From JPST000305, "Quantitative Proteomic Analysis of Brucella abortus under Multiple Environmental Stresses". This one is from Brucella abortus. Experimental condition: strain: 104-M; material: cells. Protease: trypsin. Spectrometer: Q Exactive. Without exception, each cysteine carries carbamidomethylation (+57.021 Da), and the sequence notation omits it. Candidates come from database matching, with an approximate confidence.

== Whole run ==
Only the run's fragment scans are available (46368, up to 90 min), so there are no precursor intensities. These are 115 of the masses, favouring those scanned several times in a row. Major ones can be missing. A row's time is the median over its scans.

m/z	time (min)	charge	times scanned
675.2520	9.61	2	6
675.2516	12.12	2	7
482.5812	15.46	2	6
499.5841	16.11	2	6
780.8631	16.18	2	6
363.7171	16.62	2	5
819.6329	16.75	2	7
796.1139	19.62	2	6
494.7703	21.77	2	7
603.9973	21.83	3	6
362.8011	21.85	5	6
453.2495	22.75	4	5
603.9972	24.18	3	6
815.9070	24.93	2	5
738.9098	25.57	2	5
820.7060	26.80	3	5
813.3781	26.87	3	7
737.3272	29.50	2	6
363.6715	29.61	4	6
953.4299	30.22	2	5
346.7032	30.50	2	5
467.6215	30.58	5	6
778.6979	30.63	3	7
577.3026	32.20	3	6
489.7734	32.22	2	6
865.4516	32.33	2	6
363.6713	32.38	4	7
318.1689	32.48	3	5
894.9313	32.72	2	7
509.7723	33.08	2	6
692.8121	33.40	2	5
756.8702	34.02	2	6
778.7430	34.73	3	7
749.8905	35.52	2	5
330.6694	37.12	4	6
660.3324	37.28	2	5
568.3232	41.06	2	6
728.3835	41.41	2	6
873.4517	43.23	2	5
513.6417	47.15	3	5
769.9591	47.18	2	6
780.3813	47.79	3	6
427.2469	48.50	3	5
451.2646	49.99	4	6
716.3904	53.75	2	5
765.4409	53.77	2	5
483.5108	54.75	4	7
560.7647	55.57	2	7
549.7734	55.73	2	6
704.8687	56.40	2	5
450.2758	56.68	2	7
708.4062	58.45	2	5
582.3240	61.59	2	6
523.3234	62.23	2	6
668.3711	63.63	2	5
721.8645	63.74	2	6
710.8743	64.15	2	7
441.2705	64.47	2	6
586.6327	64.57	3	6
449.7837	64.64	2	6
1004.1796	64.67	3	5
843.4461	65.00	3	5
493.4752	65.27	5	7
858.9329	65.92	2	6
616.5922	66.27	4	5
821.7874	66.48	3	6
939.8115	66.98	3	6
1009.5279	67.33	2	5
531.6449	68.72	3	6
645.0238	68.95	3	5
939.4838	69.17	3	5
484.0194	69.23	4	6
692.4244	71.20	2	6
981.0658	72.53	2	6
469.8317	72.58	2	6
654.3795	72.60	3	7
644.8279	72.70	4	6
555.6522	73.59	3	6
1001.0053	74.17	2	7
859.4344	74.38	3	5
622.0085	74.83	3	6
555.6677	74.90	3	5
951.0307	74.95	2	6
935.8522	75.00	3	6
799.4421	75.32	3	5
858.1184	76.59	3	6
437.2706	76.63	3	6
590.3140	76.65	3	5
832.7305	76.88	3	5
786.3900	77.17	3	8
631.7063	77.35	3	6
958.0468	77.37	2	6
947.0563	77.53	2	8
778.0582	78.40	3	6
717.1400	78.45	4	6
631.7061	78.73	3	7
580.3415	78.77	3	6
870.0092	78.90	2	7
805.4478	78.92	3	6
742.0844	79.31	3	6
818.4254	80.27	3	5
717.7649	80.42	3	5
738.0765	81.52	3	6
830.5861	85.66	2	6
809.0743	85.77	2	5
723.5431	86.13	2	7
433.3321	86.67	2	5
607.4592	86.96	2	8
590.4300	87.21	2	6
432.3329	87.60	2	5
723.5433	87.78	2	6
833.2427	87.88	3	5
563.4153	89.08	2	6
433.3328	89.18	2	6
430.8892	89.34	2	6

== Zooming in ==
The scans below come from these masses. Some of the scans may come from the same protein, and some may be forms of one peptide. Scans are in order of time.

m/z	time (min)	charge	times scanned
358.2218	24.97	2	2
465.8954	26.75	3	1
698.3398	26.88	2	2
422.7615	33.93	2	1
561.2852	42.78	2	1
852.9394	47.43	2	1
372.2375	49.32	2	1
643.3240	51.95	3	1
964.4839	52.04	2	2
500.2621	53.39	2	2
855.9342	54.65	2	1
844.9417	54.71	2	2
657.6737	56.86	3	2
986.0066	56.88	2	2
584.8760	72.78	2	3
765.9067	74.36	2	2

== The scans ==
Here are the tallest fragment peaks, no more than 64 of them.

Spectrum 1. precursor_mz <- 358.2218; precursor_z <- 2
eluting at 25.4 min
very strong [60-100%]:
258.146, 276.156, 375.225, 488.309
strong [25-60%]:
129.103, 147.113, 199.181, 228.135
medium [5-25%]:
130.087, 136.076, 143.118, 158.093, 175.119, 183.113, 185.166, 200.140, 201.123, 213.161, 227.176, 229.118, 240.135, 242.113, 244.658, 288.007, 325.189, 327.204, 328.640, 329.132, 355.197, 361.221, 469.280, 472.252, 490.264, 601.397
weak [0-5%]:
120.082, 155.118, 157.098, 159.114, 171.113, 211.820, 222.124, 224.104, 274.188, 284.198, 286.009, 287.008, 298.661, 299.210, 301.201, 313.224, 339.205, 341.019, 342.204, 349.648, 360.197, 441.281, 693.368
Peptide: GGLIVEK (very strong, 99%)
From: D-3-phosphoglycerate dehydrogenase (serA-1, Q57BJ5)
Peak annotations:
129.10: y1-18
130.09: y1-17
143.12: int GL-28
147.11: y1
171.11: int GL
185.17: int IV-28
199.18: int LI-28
200.14: a3
201.12: int VE-28
213.16: int IV
227.18: int LI
228.14: b3
229.12: int VE
244.66: y4(2+)
258.15: y2-18
276.16: y2
284.20: int GLI
301.20: y5(2+)
342.20: int IVE
375.23: y3
488.31: y4
601.40: y5

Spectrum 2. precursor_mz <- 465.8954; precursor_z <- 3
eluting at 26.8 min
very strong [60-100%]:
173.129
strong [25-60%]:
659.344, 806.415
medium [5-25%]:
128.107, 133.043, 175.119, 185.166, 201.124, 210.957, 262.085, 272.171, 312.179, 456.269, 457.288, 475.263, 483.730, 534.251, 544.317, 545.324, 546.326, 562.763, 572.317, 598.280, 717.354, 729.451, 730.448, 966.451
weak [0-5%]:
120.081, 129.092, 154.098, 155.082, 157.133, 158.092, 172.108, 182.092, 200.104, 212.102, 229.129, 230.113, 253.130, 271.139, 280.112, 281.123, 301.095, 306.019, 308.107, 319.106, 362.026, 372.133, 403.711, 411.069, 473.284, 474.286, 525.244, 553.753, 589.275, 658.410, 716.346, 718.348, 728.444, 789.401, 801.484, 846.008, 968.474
Peptide: SIAGTCFSDGKPR (very strong, 99%)
From: D-3-phosphoglycerate dehydrogenase (serA-1, Q57BJ5)
Peak annotations:
120.08: Imm-F
133.04: Imm-C(cam)
158.09: y1-17
173.13: a2
175.12: y1
201.12: b2
212.10: int AGT-18
230.11: int AGT
262.09: int TC
272.17: y2
280.11: int CF-28
301.10: int GTC-18
308.11: int CF
319.11: int GTC
403.71: y7(2+)
457.29: y4
483.73: y8(2+)
525.24: y9-18(2+)
534.25: y9(2+)
553.75: b11-18(2+)
562.76: b11(2+)
572.32: y5
589.28: y11-18(2+)
598.28: y11(2+)
659.34: y6
789.40: y7-17
806.42: y7
966.45: y8

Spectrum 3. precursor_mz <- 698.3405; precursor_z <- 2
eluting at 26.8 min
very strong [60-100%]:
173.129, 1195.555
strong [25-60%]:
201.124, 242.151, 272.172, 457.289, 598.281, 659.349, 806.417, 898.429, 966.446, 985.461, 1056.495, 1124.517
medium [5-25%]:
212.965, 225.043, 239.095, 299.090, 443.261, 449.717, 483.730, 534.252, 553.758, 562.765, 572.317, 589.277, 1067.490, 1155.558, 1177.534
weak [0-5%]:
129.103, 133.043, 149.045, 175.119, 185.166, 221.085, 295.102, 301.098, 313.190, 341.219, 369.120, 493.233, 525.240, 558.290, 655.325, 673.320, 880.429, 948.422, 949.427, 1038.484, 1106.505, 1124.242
Same neutral mass as scan 2, at another charge and at about the same time. The peaks in common include that scan's y4, y5, y6, y7, y8, y8(2+), y9(2+) and y11(2+).
Peptide: SIAGTCFSDGKPR (very strong, 99%)
From: D-3-phosphoglycerate dehydrogenase (serA-1, Q57BJ5)
Peak annotations:
133.04: Imm-C(cam)
173.13: a2
175.12: y1
201.12: b2
272.17: y2
457.29: y4
483.73: y8(2+)
534.25: y9(2+)
572.32: y5
589.28: y11-18(2+)
598.28: y11(2+)
659.35: y6
806.42: y7
949.43: y8-17
966.45: y8
1067.49: y9
1106.51: b11-18
1177.53: y11-18
1195.56: y11
Probable second peptide in the scan: GAIVASPQDDGPAAK (2+), giving b3 242.15, b4 341.22, y5 443.26, y6 558.29, y7 673.32, y9 898.43, y10 985.46, y11 1056.50

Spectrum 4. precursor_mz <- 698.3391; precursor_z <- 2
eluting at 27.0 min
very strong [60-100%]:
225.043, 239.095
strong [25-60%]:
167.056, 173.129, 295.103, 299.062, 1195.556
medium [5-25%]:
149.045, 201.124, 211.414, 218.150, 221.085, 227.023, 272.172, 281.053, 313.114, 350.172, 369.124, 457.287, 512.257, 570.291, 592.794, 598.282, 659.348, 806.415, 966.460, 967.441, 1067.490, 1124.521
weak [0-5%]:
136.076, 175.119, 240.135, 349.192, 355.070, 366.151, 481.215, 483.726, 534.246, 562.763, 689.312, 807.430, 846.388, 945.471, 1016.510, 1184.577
The same neutral mass as scan 2, in a different charge state and at about the same time. The peaks in common include scan 2's y2, y4, y6, y7, y8, y8(2+), y9(2+) and y11(2+).
Peptide: SIAGTCFSDGKPR (very strong, 99%)
From: D-3-phosphoglycerate dehydrogenase (serA-1, Q57BJ5)
Peak annotations:
173.13: a2
175.12: y1
201.12: b2
272.17: y2
457.29: y4
483.73: y8(2+)
534.25: y9(2+)
562.76: b11(2+)
598.28: y11(2+)
659.35: y6
806.42: y7
966.46: y8
1067.49: y9
1124.52: b11
1195.56: y11

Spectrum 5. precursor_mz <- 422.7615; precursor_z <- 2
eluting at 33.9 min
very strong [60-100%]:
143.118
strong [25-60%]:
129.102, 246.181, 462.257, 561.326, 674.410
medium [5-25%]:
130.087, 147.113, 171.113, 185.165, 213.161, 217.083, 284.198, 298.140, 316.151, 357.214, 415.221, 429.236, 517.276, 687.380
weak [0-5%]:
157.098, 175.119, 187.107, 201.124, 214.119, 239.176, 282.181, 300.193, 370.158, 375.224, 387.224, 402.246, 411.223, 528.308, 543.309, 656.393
Peptide: GIIVSEVK (very strong, 99%)
From: D-3-phosphoglycerate dehydrogenase (serA-1, Q57BJ5)
Peak annotations:
129.10: y1-18
130.09: y1-17
143.12: a2
147.11: y1
171.11: b2
185.17: int IV-28
187.11: int VS
213.16: int IV
217.08: int SE
246.18: y2
282.18: int IVS-18
284.20: b3
298.14: int VSE-18
300.19: int IVS
316.15: int VSE
357.21: y3-18
375.22: y3
415.22: int VSEV
429.24: int IVSE
462.26: y4
543.31: y5-18
561.33: y5
656.39: y6-18
674.41: y6

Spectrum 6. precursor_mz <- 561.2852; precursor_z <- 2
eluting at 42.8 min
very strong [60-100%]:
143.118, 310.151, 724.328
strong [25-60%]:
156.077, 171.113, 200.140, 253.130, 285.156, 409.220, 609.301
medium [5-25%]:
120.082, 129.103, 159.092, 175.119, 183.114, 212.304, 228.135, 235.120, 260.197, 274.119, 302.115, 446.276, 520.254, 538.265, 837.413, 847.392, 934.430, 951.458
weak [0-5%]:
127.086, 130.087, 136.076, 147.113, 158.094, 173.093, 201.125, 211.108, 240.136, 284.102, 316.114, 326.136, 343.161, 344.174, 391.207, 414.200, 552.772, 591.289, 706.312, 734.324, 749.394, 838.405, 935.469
Peptide: GINLDAEVGPH (very strong, 99%)
From: D-3-phosphoglycerate dehydrogenase (serA-1, Q57BJ5)
Peak annotations:
143.12: a2
156.08: y1
171.11: b2
200.14: int IN-28
228.14: int IN
235.12: y2-18
253.13: y2
285.16: b3
310.15: y3
316.11: int DAE
343.16: int NLD
391.21: y4-18
409.22: y4
414.20: int NLDA
520.25: y5-18
538.27: y5
552.77: parent-17(2+)
591.29: y6-18
609.30: y6
706.31: y7-18
724.33: y7
837.41: y8
934.43: y9-17
951.46: y9

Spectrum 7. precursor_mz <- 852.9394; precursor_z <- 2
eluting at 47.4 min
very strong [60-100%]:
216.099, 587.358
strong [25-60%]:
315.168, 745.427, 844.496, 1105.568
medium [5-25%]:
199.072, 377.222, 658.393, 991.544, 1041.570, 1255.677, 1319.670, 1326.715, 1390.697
Peptide: SQVADVNM(ox)VSAPIMVK (very strong, 99%)
From: D-3-phosphoglycerate dehydrogenase (serA-1, Q57BJ5)
Peak annotations:
199.07: b2-17
216.10: b2
315.17: b3
377.22: y3
587.36: y5
658.39: y6
745.43: y7
844.50: y8
991.54: y9
1041.57: y10-64
1105.57: y10
1255.68: y12-64
1319.67: y12
1326.72: y13-64
1390.70: y13

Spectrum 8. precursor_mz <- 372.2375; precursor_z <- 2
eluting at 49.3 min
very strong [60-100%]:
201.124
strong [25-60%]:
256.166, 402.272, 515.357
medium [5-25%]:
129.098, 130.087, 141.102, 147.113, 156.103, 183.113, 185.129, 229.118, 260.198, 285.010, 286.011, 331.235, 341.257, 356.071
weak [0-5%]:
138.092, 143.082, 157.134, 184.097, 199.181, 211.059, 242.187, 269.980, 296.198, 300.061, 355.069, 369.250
Peptide: DLIAALK (moderate, 70%) / DIIAALK (very weak, 25%)
The sequence fits with Ile and with Leu.
From: D-3-phosphoglycerate dehydrogenase (serA-1, Q57BJ5)
Peak annotations under the best match:
130.09: y1-17
143.08: int AA
147.11: y1
157.13: int IA-28
185.13: int IA
201.12: a2
229.12: b2
242.19: y2-18
256.17: int IAA
260.20: y2
331.24: y3
369.25: int LIAA
402.27: y4
515.36: y5

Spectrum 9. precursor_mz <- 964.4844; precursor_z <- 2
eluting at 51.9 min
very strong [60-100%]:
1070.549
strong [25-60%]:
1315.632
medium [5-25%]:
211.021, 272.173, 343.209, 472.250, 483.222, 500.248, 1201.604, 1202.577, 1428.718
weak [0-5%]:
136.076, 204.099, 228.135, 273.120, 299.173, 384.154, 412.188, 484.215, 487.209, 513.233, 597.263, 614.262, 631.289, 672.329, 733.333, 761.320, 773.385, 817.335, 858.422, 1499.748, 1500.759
Peptide: GAVSNAINMPSITAEEAPR (very strong, 99%)
From: D-3-phosphoglycerate dehydrogenase (serA-1, Q57BJ5)
Peak annotations:
228.14: b3
272.17: y2
273.12: int SNA
299.17: int NAI
343.21: y3
412.19: b5-17
472.25: y4
483.22: b6-17
500.25: b6
672.33: y6
773.39: y7
858.42: b9
1070.55: y10
1201.60: y11
1315.63: y12
1428.72: y13
1499.75: y14
1500.76: y14 M+1

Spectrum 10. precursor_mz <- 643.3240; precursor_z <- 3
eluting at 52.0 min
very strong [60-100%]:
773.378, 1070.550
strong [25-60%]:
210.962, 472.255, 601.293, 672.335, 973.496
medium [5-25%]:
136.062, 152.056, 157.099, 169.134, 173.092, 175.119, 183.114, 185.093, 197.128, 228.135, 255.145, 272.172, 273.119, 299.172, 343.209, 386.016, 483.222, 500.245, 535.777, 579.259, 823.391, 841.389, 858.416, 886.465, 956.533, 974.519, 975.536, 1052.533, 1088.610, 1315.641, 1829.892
The same neutral mass as scan 9, at another charge and at about the same time. Shared peaks include scan 9's b9, y2, y3, y4, y6, y7, y10 and y12.
Peptide: GAVSNAINMPSITAEEAPR (very strong, 99%)
From: D-3-phosphoglycerate dehydrogenase (serA-1, Q57BJ5)
Peak annotations:
157.10: int PS-28
173.09: int TA
175.12: y1
185.09: int PS
228.14: b3
255.15: y2-17
272.17: y2
273.12: int SNA
299.17: int NAI
343.21: y3
472.26: y4
483.22: b6-17
500.25: b6
535.78: y10(2+)
601.29: y5
672.34: y6
773.38: y7
841.39: b9-17
858.42: b9
886.47: y8
973.50: y9
1052.53: y10-18
1070.55: y10
1315.64: y12

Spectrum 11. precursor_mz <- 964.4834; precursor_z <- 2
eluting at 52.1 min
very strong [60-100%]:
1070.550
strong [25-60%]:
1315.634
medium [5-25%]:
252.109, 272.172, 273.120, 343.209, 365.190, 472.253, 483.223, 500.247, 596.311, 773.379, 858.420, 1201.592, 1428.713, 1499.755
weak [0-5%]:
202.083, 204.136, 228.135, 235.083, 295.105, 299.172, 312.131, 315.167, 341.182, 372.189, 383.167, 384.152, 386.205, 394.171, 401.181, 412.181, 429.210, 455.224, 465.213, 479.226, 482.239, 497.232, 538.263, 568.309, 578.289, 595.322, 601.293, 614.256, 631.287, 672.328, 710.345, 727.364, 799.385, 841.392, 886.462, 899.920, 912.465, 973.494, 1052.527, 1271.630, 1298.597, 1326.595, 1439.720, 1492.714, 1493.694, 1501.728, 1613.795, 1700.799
Same precursor as scan 9 and at about the same time. The peaks in common include that scan's y4, y6, y7, y10, y11, y12, y13 and y14.
Peptide: GAVSNAINMPSITAEEAPR (very strong, 99%)
From: D-3-phosphoglycerate dehydrogenase (serA-1, Q57BJ5)
Peak annotations:
202.08: int SN
228.14: b3
272.17: y2
273.12: int SNA
299.17: int NAI
315.17: b4
343.21: y3
372.19: int AVSN
386.21: int SNAI
412.18: b5-17
429.21: b5
455.22: y4-17
472.25: y4
482.24: b6-18
483.22: b6-17
500.25: b6
595.32: b7-18
596.31: b7-17
601.29: y5
672.33: y6
710.35: b8-17
773.38: y7
841.39: b9-17
858.42: b9
886.46: y8
973.49: y9
1052.53: y10-18
1070.55: y10
1201.59: y11
1298.60: y12-17
1315.63: y12
1428.71: y13
1499.76: y14
1613.80: y15

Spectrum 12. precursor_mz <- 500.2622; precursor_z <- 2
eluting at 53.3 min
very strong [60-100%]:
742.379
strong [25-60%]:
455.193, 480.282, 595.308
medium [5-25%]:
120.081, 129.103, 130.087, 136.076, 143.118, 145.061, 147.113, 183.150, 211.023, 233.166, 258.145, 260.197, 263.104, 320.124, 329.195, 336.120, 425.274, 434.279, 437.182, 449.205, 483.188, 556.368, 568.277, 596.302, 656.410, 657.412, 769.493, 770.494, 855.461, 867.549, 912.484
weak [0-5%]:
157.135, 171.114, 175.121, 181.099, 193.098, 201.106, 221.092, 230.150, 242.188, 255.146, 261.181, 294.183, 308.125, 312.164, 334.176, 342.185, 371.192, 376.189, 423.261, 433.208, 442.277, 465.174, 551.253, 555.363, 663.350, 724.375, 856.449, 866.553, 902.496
Peptide: SGIFDGYIK (very strong, 99%)
From: D-3-phosphoglycerate dehydrogenase (serA-1, Q57BJ5)
Peak annotations:
120.08: Imm-F
129.10: y1-18
130.09: y1-17
136.08: Imm-Y
143.12: int GI-28
145.06: b2
147.11: y1
171.11: int GI
193.10: int GY-28
221.09: int GY
230.15: a3
242.19: y2-18
258.15: b3
260.20: y2
263.10: int FD
320.12: int FDG
334.18: int GYI
336.12: int DGY
376.19: int IFD
423.26: y3
433.21: int GIFD
449.21: int DGYI
480.28: y4
483.19: int FDGY
595.31: y5
724.38: y6-18
742.38: y6
855.46: y7
912.48: y8
Probable second peptide in the scan: MPLTLIGPR (2+), giving y1 175.12, y3 329.20, b3 342.19, y4 442.28, y5 555.36, y6 656.41, y7 769.49, y8 866.55

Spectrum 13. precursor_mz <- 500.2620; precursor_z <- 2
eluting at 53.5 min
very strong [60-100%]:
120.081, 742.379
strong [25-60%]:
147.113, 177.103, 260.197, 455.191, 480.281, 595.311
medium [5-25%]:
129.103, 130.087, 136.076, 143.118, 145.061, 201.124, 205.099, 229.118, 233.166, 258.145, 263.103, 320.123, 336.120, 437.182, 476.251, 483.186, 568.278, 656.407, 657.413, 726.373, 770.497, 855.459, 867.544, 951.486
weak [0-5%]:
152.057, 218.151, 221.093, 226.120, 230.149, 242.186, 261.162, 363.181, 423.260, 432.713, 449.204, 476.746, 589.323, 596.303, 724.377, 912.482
The same precursor as scan 12 and at about the same time. Shared peaks include scan 12's y1, y2, y3, y4, y5, y6, y7 and y8.
Peptide: SGIFDGYIK (very strong, 99%)
From: D-3-phosphoglycerate dehydrogenase (serA-1, Q57BJ5)
Peak annotations:
120.08: Imm-F
129.10: y1-18
130.09: y1-17
136.08: Imm-Y
145.06: b2
147.11: y1
221.09: int GY
230.15: a3
233.17: int IF-28
242.19: y2-18
258.15: b3
260.20: y2
261.16: int IF
263.10: int FD
320.12: int FDG
336.12: int DGY
363.18: y6-17(2+)
423.26: y3
449.20: int DGYI
480.28: y4
483.19: int FDGY
595.31: y5
742.38: y6
855.46: y7
912.48: y8

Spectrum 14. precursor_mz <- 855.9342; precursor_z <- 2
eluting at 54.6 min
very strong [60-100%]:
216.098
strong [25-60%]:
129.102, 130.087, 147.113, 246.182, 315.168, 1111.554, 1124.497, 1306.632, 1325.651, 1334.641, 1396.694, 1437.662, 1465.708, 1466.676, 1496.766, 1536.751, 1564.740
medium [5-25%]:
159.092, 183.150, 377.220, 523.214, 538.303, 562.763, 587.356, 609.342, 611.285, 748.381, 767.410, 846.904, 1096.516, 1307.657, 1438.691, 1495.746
Relative to scan 7, this peptide measures about 5.99 Da heavier. Recurring here: scan 7's b2, b3, y3 and y5. Shifted by that mass: scan 7's y12 to 1325.65, y13 to 1396.69.
Peptide: SQVADVNMVSAPIMVK plus a sodium ion in place of a proton (+21.982 Da), site not determined (strong, 90%)
From: D-3-phosphoglycerate dehydrogenase (serA-1, Q57BJ5)
Peak annotations:
129.10: y1-18
130.09: y1-17
147.11: y1
216.10: b2
246.18: y2
315.17: b3
377.22: y3
523.21: b5
587.36: y5
748.38: y14(2+)
1124.50: b11
1307.66: y12-18
1325.65: y12
1334.64: b13
1396.69: y13
1465.71: b14
1495.75: y14
1536.75: a15
1564.74: b15

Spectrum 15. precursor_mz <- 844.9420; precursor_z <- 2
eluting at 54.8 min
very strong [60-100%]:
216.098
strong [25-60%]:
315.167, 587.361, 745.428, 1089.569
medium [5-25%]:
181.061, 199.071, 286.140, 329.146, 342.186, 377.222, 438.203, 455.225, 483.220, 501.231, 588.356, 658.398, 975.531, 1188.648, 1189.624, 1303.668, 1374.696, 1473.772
Against scan 7, the neutral mass is about 15.99 Da lighter. The peaks in common include that scan's b2, b3, y3, y5, y6 and y7. Moved by the same mass: that scan's y9 to 975.53, y10 to 1089.57, y12 to 1303.67, y13 to 1374.70.
Peptide: SQVADVNMVSAPIMVK (very strong, 99%)
From: D-3-phosphoglycerate dehydrogenase (serA-1, Q57BJ5)
Peak annotations:
199.07: b2-17
216.10: b2
286.14: int VAD
315.17: b3
329.15: int DVN
342.19: int PIM
377.22: y3
483.22: b5-18
501.23: b5
587.36: y5
658.40: y6
745.43: y7
975.53: y9
1089.57: y10
1188.65: y11
1303.67: y12
1374.70: y13
1473.77: y14

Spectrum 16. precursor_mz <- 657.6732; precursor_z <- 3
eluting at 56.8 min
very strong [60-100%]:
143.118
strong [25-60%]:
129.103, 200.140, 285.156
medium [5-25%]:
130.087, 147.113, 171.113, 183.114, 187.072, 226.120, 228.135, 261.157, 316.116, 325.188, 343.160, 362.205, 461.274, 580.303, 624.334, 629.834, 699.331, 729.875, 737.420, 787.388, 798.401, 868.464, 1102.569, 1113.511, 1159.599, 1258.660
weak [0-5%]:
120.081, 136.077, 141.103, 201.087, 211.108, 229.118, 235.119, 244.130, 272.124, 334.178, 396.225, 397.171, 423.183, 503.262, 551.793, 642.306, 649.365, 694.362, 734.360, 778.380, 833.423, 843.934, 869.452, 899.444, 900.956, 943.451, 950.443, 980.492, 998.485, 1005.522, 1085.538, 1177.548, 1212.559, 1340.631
Against scan 6, the neutral mass is about 849.44 Da heavier. Recurring here: scan 6's b2 and b3. Moved by the same mass: scan 6's y1 to 1005.52 (y8 here), y2 to 1102.57 (y9 here), y3 to 1159.60 (y10 here), y4 to 1258.66 (y11 here).
Peptide: GINLDAEVGPHMLYVTNK (very strong, 99%)
From: D-3-phosphoglycerate dehydrogenase (serA-1, Q57BJ5)
Peak annotations:
129.10: y1-18
130.09: y1-17
136.08: Imm-Y
143.12: a2
147.11: y1
171.11: b2
187.07: int DA
200.14: int IN-28
201.09: int AE
228.14: int IN
229.12: int LD
235.12: int PH
244.13: y2-17
261.16: y2
285.16: b3
316.12: int DAE
343.16: int NLD
362.21: y3
423.18: int GPHM
461.27: y4
503.26: y8(2+)
551.79: y9(2+)
580.30: y10(2+)
624.33: y5
629.83: y11(2+)
642.31: int PHMLY
694.36: y12(2+)
729.88: y13(2+)
737.42: y6
778.38: y14-18(2+)
787.39: y14(2+)
843.93: y15(2+)
868.46: y7
900.96: y16(2+)
1005.52: y8
1085.54: b11-18
1102.57: y9
1159.60: y10
1258.66: y11

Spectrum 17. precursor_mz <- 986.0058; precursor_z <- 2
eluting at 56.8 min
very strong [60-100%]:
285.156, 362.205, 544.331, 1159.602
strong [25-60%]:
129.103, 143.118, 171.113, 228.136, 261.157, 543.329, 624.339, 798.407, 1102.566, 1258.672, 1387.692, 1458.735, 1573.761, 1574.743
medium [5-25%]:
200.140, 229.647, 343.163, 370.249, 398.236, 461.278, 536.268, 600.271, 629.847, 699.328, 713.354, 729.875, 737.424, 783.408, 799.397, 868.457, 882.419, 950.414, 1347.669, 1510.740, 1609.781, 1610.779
The same neutral mass as scan 16, in a different charge state and at about the same time. Recurring here: that scan's y4, y5, y6, y7, y9, y10, y11 and y13(2+).
Peptide: GINLDAEVGPHMLYVTNK (very strong, 99%)
From: D-3-phosphoglycerate dehydrogenase (serA-1, Q57BJ5)
Peak annotations:
129.10: y1-18
143.12: a2
171.11: b2
200.14: int IN-28
228.14: int IN
261.16: y2
285.16: b3
343.16: int NLD
362.21: y3
370.25: a4
398.24: b4
461.28: y4
624.34: y5
713.35: b7
729.88: y13(2+)
737.42: y6
868.46: y7
1102.57: y9
1159.60: y10
1258.67: y11
1347.67: b13
1387.69: y12
1458.74: y13
1510.74: b14
1573.76: y14
1609.78: b15
1610.78: b15 M+1

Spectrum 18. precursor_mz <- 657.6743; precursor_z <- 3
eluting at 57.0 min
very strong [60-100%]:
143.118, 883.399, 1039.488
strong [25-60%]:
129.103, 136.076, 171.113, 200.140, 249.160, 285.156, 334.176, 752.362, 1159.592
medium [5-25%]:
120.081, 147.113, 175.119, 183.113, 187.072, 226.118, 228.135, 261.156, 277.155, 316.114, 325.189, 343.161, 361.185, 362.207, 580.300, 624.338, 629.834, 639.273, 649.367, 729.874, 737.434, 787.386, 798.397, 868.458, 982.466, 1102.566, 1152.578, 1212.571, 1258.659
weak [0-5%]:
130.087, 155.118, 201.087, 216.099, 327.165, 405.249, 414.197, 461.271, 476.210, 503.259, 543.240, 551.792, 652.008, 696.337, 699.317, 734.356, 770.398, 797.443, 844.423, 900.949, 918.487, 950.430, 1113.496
Same precursor as scan 16 and at about the same time. Shared peaks include that scan's y9(2+), y10, y10(2+), y11, y11(2+), y13(2+), y14(2+) and y16(2+).
Peptide: GINLDAEVGPHMLYVTNK (very strong, 99%)
From: D-3-phosphoglycerate dehydrogenase (serA-1, Q57BJ5)
Peak annotations:
129.10: y1-18
130.09: y1-17
136.08: Imm-Y
143.12: a2
147.11: y1
171.11: b2
187.07: int DA
200.14: int IN-28
201.09: int AE
216.10: int TN
228.14: int IN
249.16: int LY-28
261.16: y2
277.16: int LY
285.16: b3
316.11: int DAE
343.16: int NLD
362.21: y3
414.20: int NLDA
461.27: y4
503.26: y8(2+)
551.79: y9(2+)
580.30: y10(2+)
624.34: y5
629.83: y11(2+)
729.87: y13(2+)
787.39: y14(2+)
868.46: y7
900.95: y16(2+)
1102.57: y9
1159.59: y10
1258.66: y11

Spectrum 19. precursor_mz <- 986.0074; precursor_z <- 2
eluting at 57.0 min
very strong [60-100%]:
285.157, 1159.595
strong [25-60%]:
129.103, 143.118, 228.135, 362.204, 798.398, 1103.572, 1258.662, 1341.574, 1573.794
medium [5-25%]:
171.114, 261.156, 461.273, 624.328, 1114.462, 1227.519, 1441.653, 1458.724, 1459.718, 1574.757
The same neutral mass as scan 18, at another charge and at about the same time. Recurring here: that scan's b2, b3, y2, y3, y4, y5, y10 and y11.
Peptide: GINLDAEVGPHMLYVTNK (very strong, 99%)
From: D-3-phosphoglycerate dehydrogenase (serA-1, Q57BJ5)
Peak annotations:
129.10: y1-18
143.12: a2
171.11: b2
228.14: int IN
261.16: y2
285.16: b3
362.20: y3
461.27: y4
624.33: y5
1159.60: y10
1258.66: y11
1458.72: y13
1459.72: y13 M+1

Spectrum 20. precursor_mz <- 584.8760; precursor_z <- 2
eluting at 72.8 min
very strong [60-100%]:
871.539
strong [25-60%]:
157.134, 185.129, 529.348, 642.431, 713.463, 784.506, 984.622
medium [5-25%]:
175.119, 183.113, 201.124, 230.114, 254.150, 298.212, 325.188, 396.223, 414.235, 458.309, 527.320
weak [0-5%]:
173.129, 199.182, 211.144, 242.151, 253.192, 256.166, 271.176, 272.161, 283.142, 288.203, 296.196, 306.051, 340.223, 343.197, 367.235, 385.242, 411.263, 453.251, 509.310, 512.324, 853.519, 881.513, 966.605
Peptide: ALLSAALAGLIR (very strong, 99%)
From: D-3-phosphoglycerate dehydrogenase (serA-1, Q57BJ5)
Peak annotations:
157.13: a2
173.13: int LS-28
175.12: y1
183.11: int LS-18
185.13: b2
201.12: int LS
230.11: int SAA
242.15: int LAG
254.15: int LSA-18
256.17: int AAL
271.18: y2-17
272.16: int LSA
288.20: y2
298.21: b3
343.20: int LSAA
367.24: b4-18
385.24: b4
458.31: y4
509.31: b6-18
512.32: y5-17
527.32: b6
529.35: y5
642.43: y6
713.46: y7
784.51: y8
853.52: y9-18
871.54: y9
966.61: y10-18
984.62: y10

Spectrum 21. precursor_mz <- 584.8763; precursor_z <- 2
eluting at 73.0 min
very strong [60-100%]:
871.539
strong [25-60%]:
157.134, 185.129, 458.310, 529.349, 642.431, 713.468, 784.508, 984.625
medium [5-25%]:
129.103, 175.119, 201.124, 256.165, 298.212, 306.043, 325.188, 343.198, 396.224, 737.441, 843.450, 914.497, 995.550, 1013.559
Same precursor as scan 20 and at about the same time. The peaks in common include scan 20's y1, y4, y5, y6, y7, y8, y9 and y10.
Peptide: ALLSAALAGLIR (very strong, 99%)
From: D-3-phosphoglycerate dehydrogenase (serA-1, Q57BJ5)
Peak annotations:
157.13: a2
175.12: y1
185.13: b2
201.12: int LS
256.17: int AAL
298.21: b3
343.20: int LSAA
458.31: y4
529.35: y5
642.43: y6
713.47: y7
784.51: y8
871.54: y9
984.63: y10

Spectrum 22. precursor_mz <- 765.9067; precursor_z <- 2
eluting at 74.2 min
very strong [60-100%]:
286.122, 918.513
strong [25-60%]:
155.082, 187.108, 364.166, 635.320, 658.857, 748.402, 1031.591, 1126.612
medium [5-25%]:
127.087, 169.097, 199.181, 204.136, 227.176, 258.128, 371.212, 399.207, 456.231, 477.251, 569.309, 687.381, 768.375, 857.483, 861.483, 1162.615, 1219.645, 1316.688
Peptide: DVPGMIGLLGTICGK (very strong, 99%)
From: D-3-phosphoglycerate dehydrogenase (serA-1, Q57BJ5)
Peak annotations:
127.09: int PG-28
155.08: int PG
187.11: a2
199.18: int LL-28
204.14: y2
227.18: int LL
286.12: int PGM
364.17: y3
399.21: int PGMI
477.25: y4
569.31: int PGMIGL
635.32: y6
658.86: y13(2+)
748.40: y7
861.48: y8
918.51: y9
1031.59: y10
1162.62: y11
1219.65: y12
1316.69: y13

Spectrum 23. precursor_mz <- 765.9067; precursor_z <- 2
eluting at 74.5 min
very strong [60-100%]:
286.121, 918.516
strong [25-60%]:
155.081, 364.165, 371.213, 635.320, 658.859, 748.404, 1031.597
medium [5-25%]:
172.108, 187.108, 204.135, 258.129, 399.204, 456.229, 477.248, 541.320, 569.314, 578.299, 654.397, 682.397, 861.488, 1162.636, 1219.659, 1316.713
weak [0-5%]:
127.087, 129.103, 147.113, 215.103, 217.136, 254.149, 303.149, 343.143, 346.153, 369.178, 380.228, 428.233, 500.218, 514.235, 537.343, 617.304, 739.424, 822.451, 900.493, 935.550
The same precursor as scan 22 and at about the same time. The peaks in common include that scan's y7, y8, y9, y10, y11, y12, y13 and y13(2+).
Peptide: DVPGMIGLLGTICGK (very strong, 99%)
From: D-3-phosphoglycerate dehydrogenase (serA-1, Q57BJ5)
Peak annotations:
127.09: int PG-28
129.10: y1-18
147.11: y1
155.08: int PG
187.11: a2
204.14: y2
215.10: b2
254.15: int VPG
286.12: int PGM
346.15: y3-18
364.17: y3
369.18: b4
456.23: int PGMIG
477.25: y4
500.22: b5
569.31: int PGMIGL
578.30: y5
617.30: y6-18
635.32: y6
658.86: y13(2+)
748.40: y7
861.49: y8
900.49: y9-18
918.52: y9
1031.60: y10
1162.64: y11
1219.66: y12
1316.71: y13

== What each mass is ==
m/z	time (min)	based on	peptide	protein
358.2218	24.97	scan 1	GGLIVEK	serA-1
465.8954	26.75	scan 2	SIAGTCFSDGKPR	serA-1
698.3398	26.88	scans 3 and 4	SIAGTCFSDGKPR	serA-1
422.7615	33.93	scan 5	GIIVSEVK	serA-1
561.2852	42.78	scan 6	GINLDAEVGPH	serA-1
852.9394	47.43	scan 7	SQVADVNM(ox)VSAPIMVK	serA-1
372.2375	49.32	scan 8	DLIAALK (I or L uncertain)	serA-1
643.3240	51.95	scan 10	GAVSNAINMPSITAEEAPR	serA-1
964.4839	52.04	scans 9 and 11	GAVSNAINMPSITAEEAPR	serA-1
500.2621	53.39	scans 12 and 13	SGIFDGYIK	serA-1
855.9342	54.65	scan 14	SQVADVNMVSAPIMVK and a sodium ion in place of a proton (+21.982 Da), position not fixed by the fragments	serA-1
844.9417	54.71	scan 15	SQVADVNMVSAPIMVK	serA-1
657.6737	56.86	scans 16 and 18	GINLDAEVGPHMLYVTNK	serA-1
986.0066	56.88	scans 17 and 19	GINLDAEVGPHMLYVTNK	serA-1
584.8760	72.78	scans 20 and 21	ALLSAALAGLIR	serA-1
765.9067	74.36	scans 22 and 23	DVPGMIGLLGTICGK	serA-1

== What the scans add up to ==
- Scans 1, 2, 3, 4, 5, 6, 7, 8, 9, 10, 11, 12, 13, 14, 15, 16, 17, 18, 19, 20, 21, 22 and 23: 11 peptides of D-3-phosphoglycerate dehydrogenase (serA-1, Q57BJ5). These scans cover residues 235-248, 308-326, 367-394, 397-404, 408-416, 427-439 and 445-477 of its 533 residues.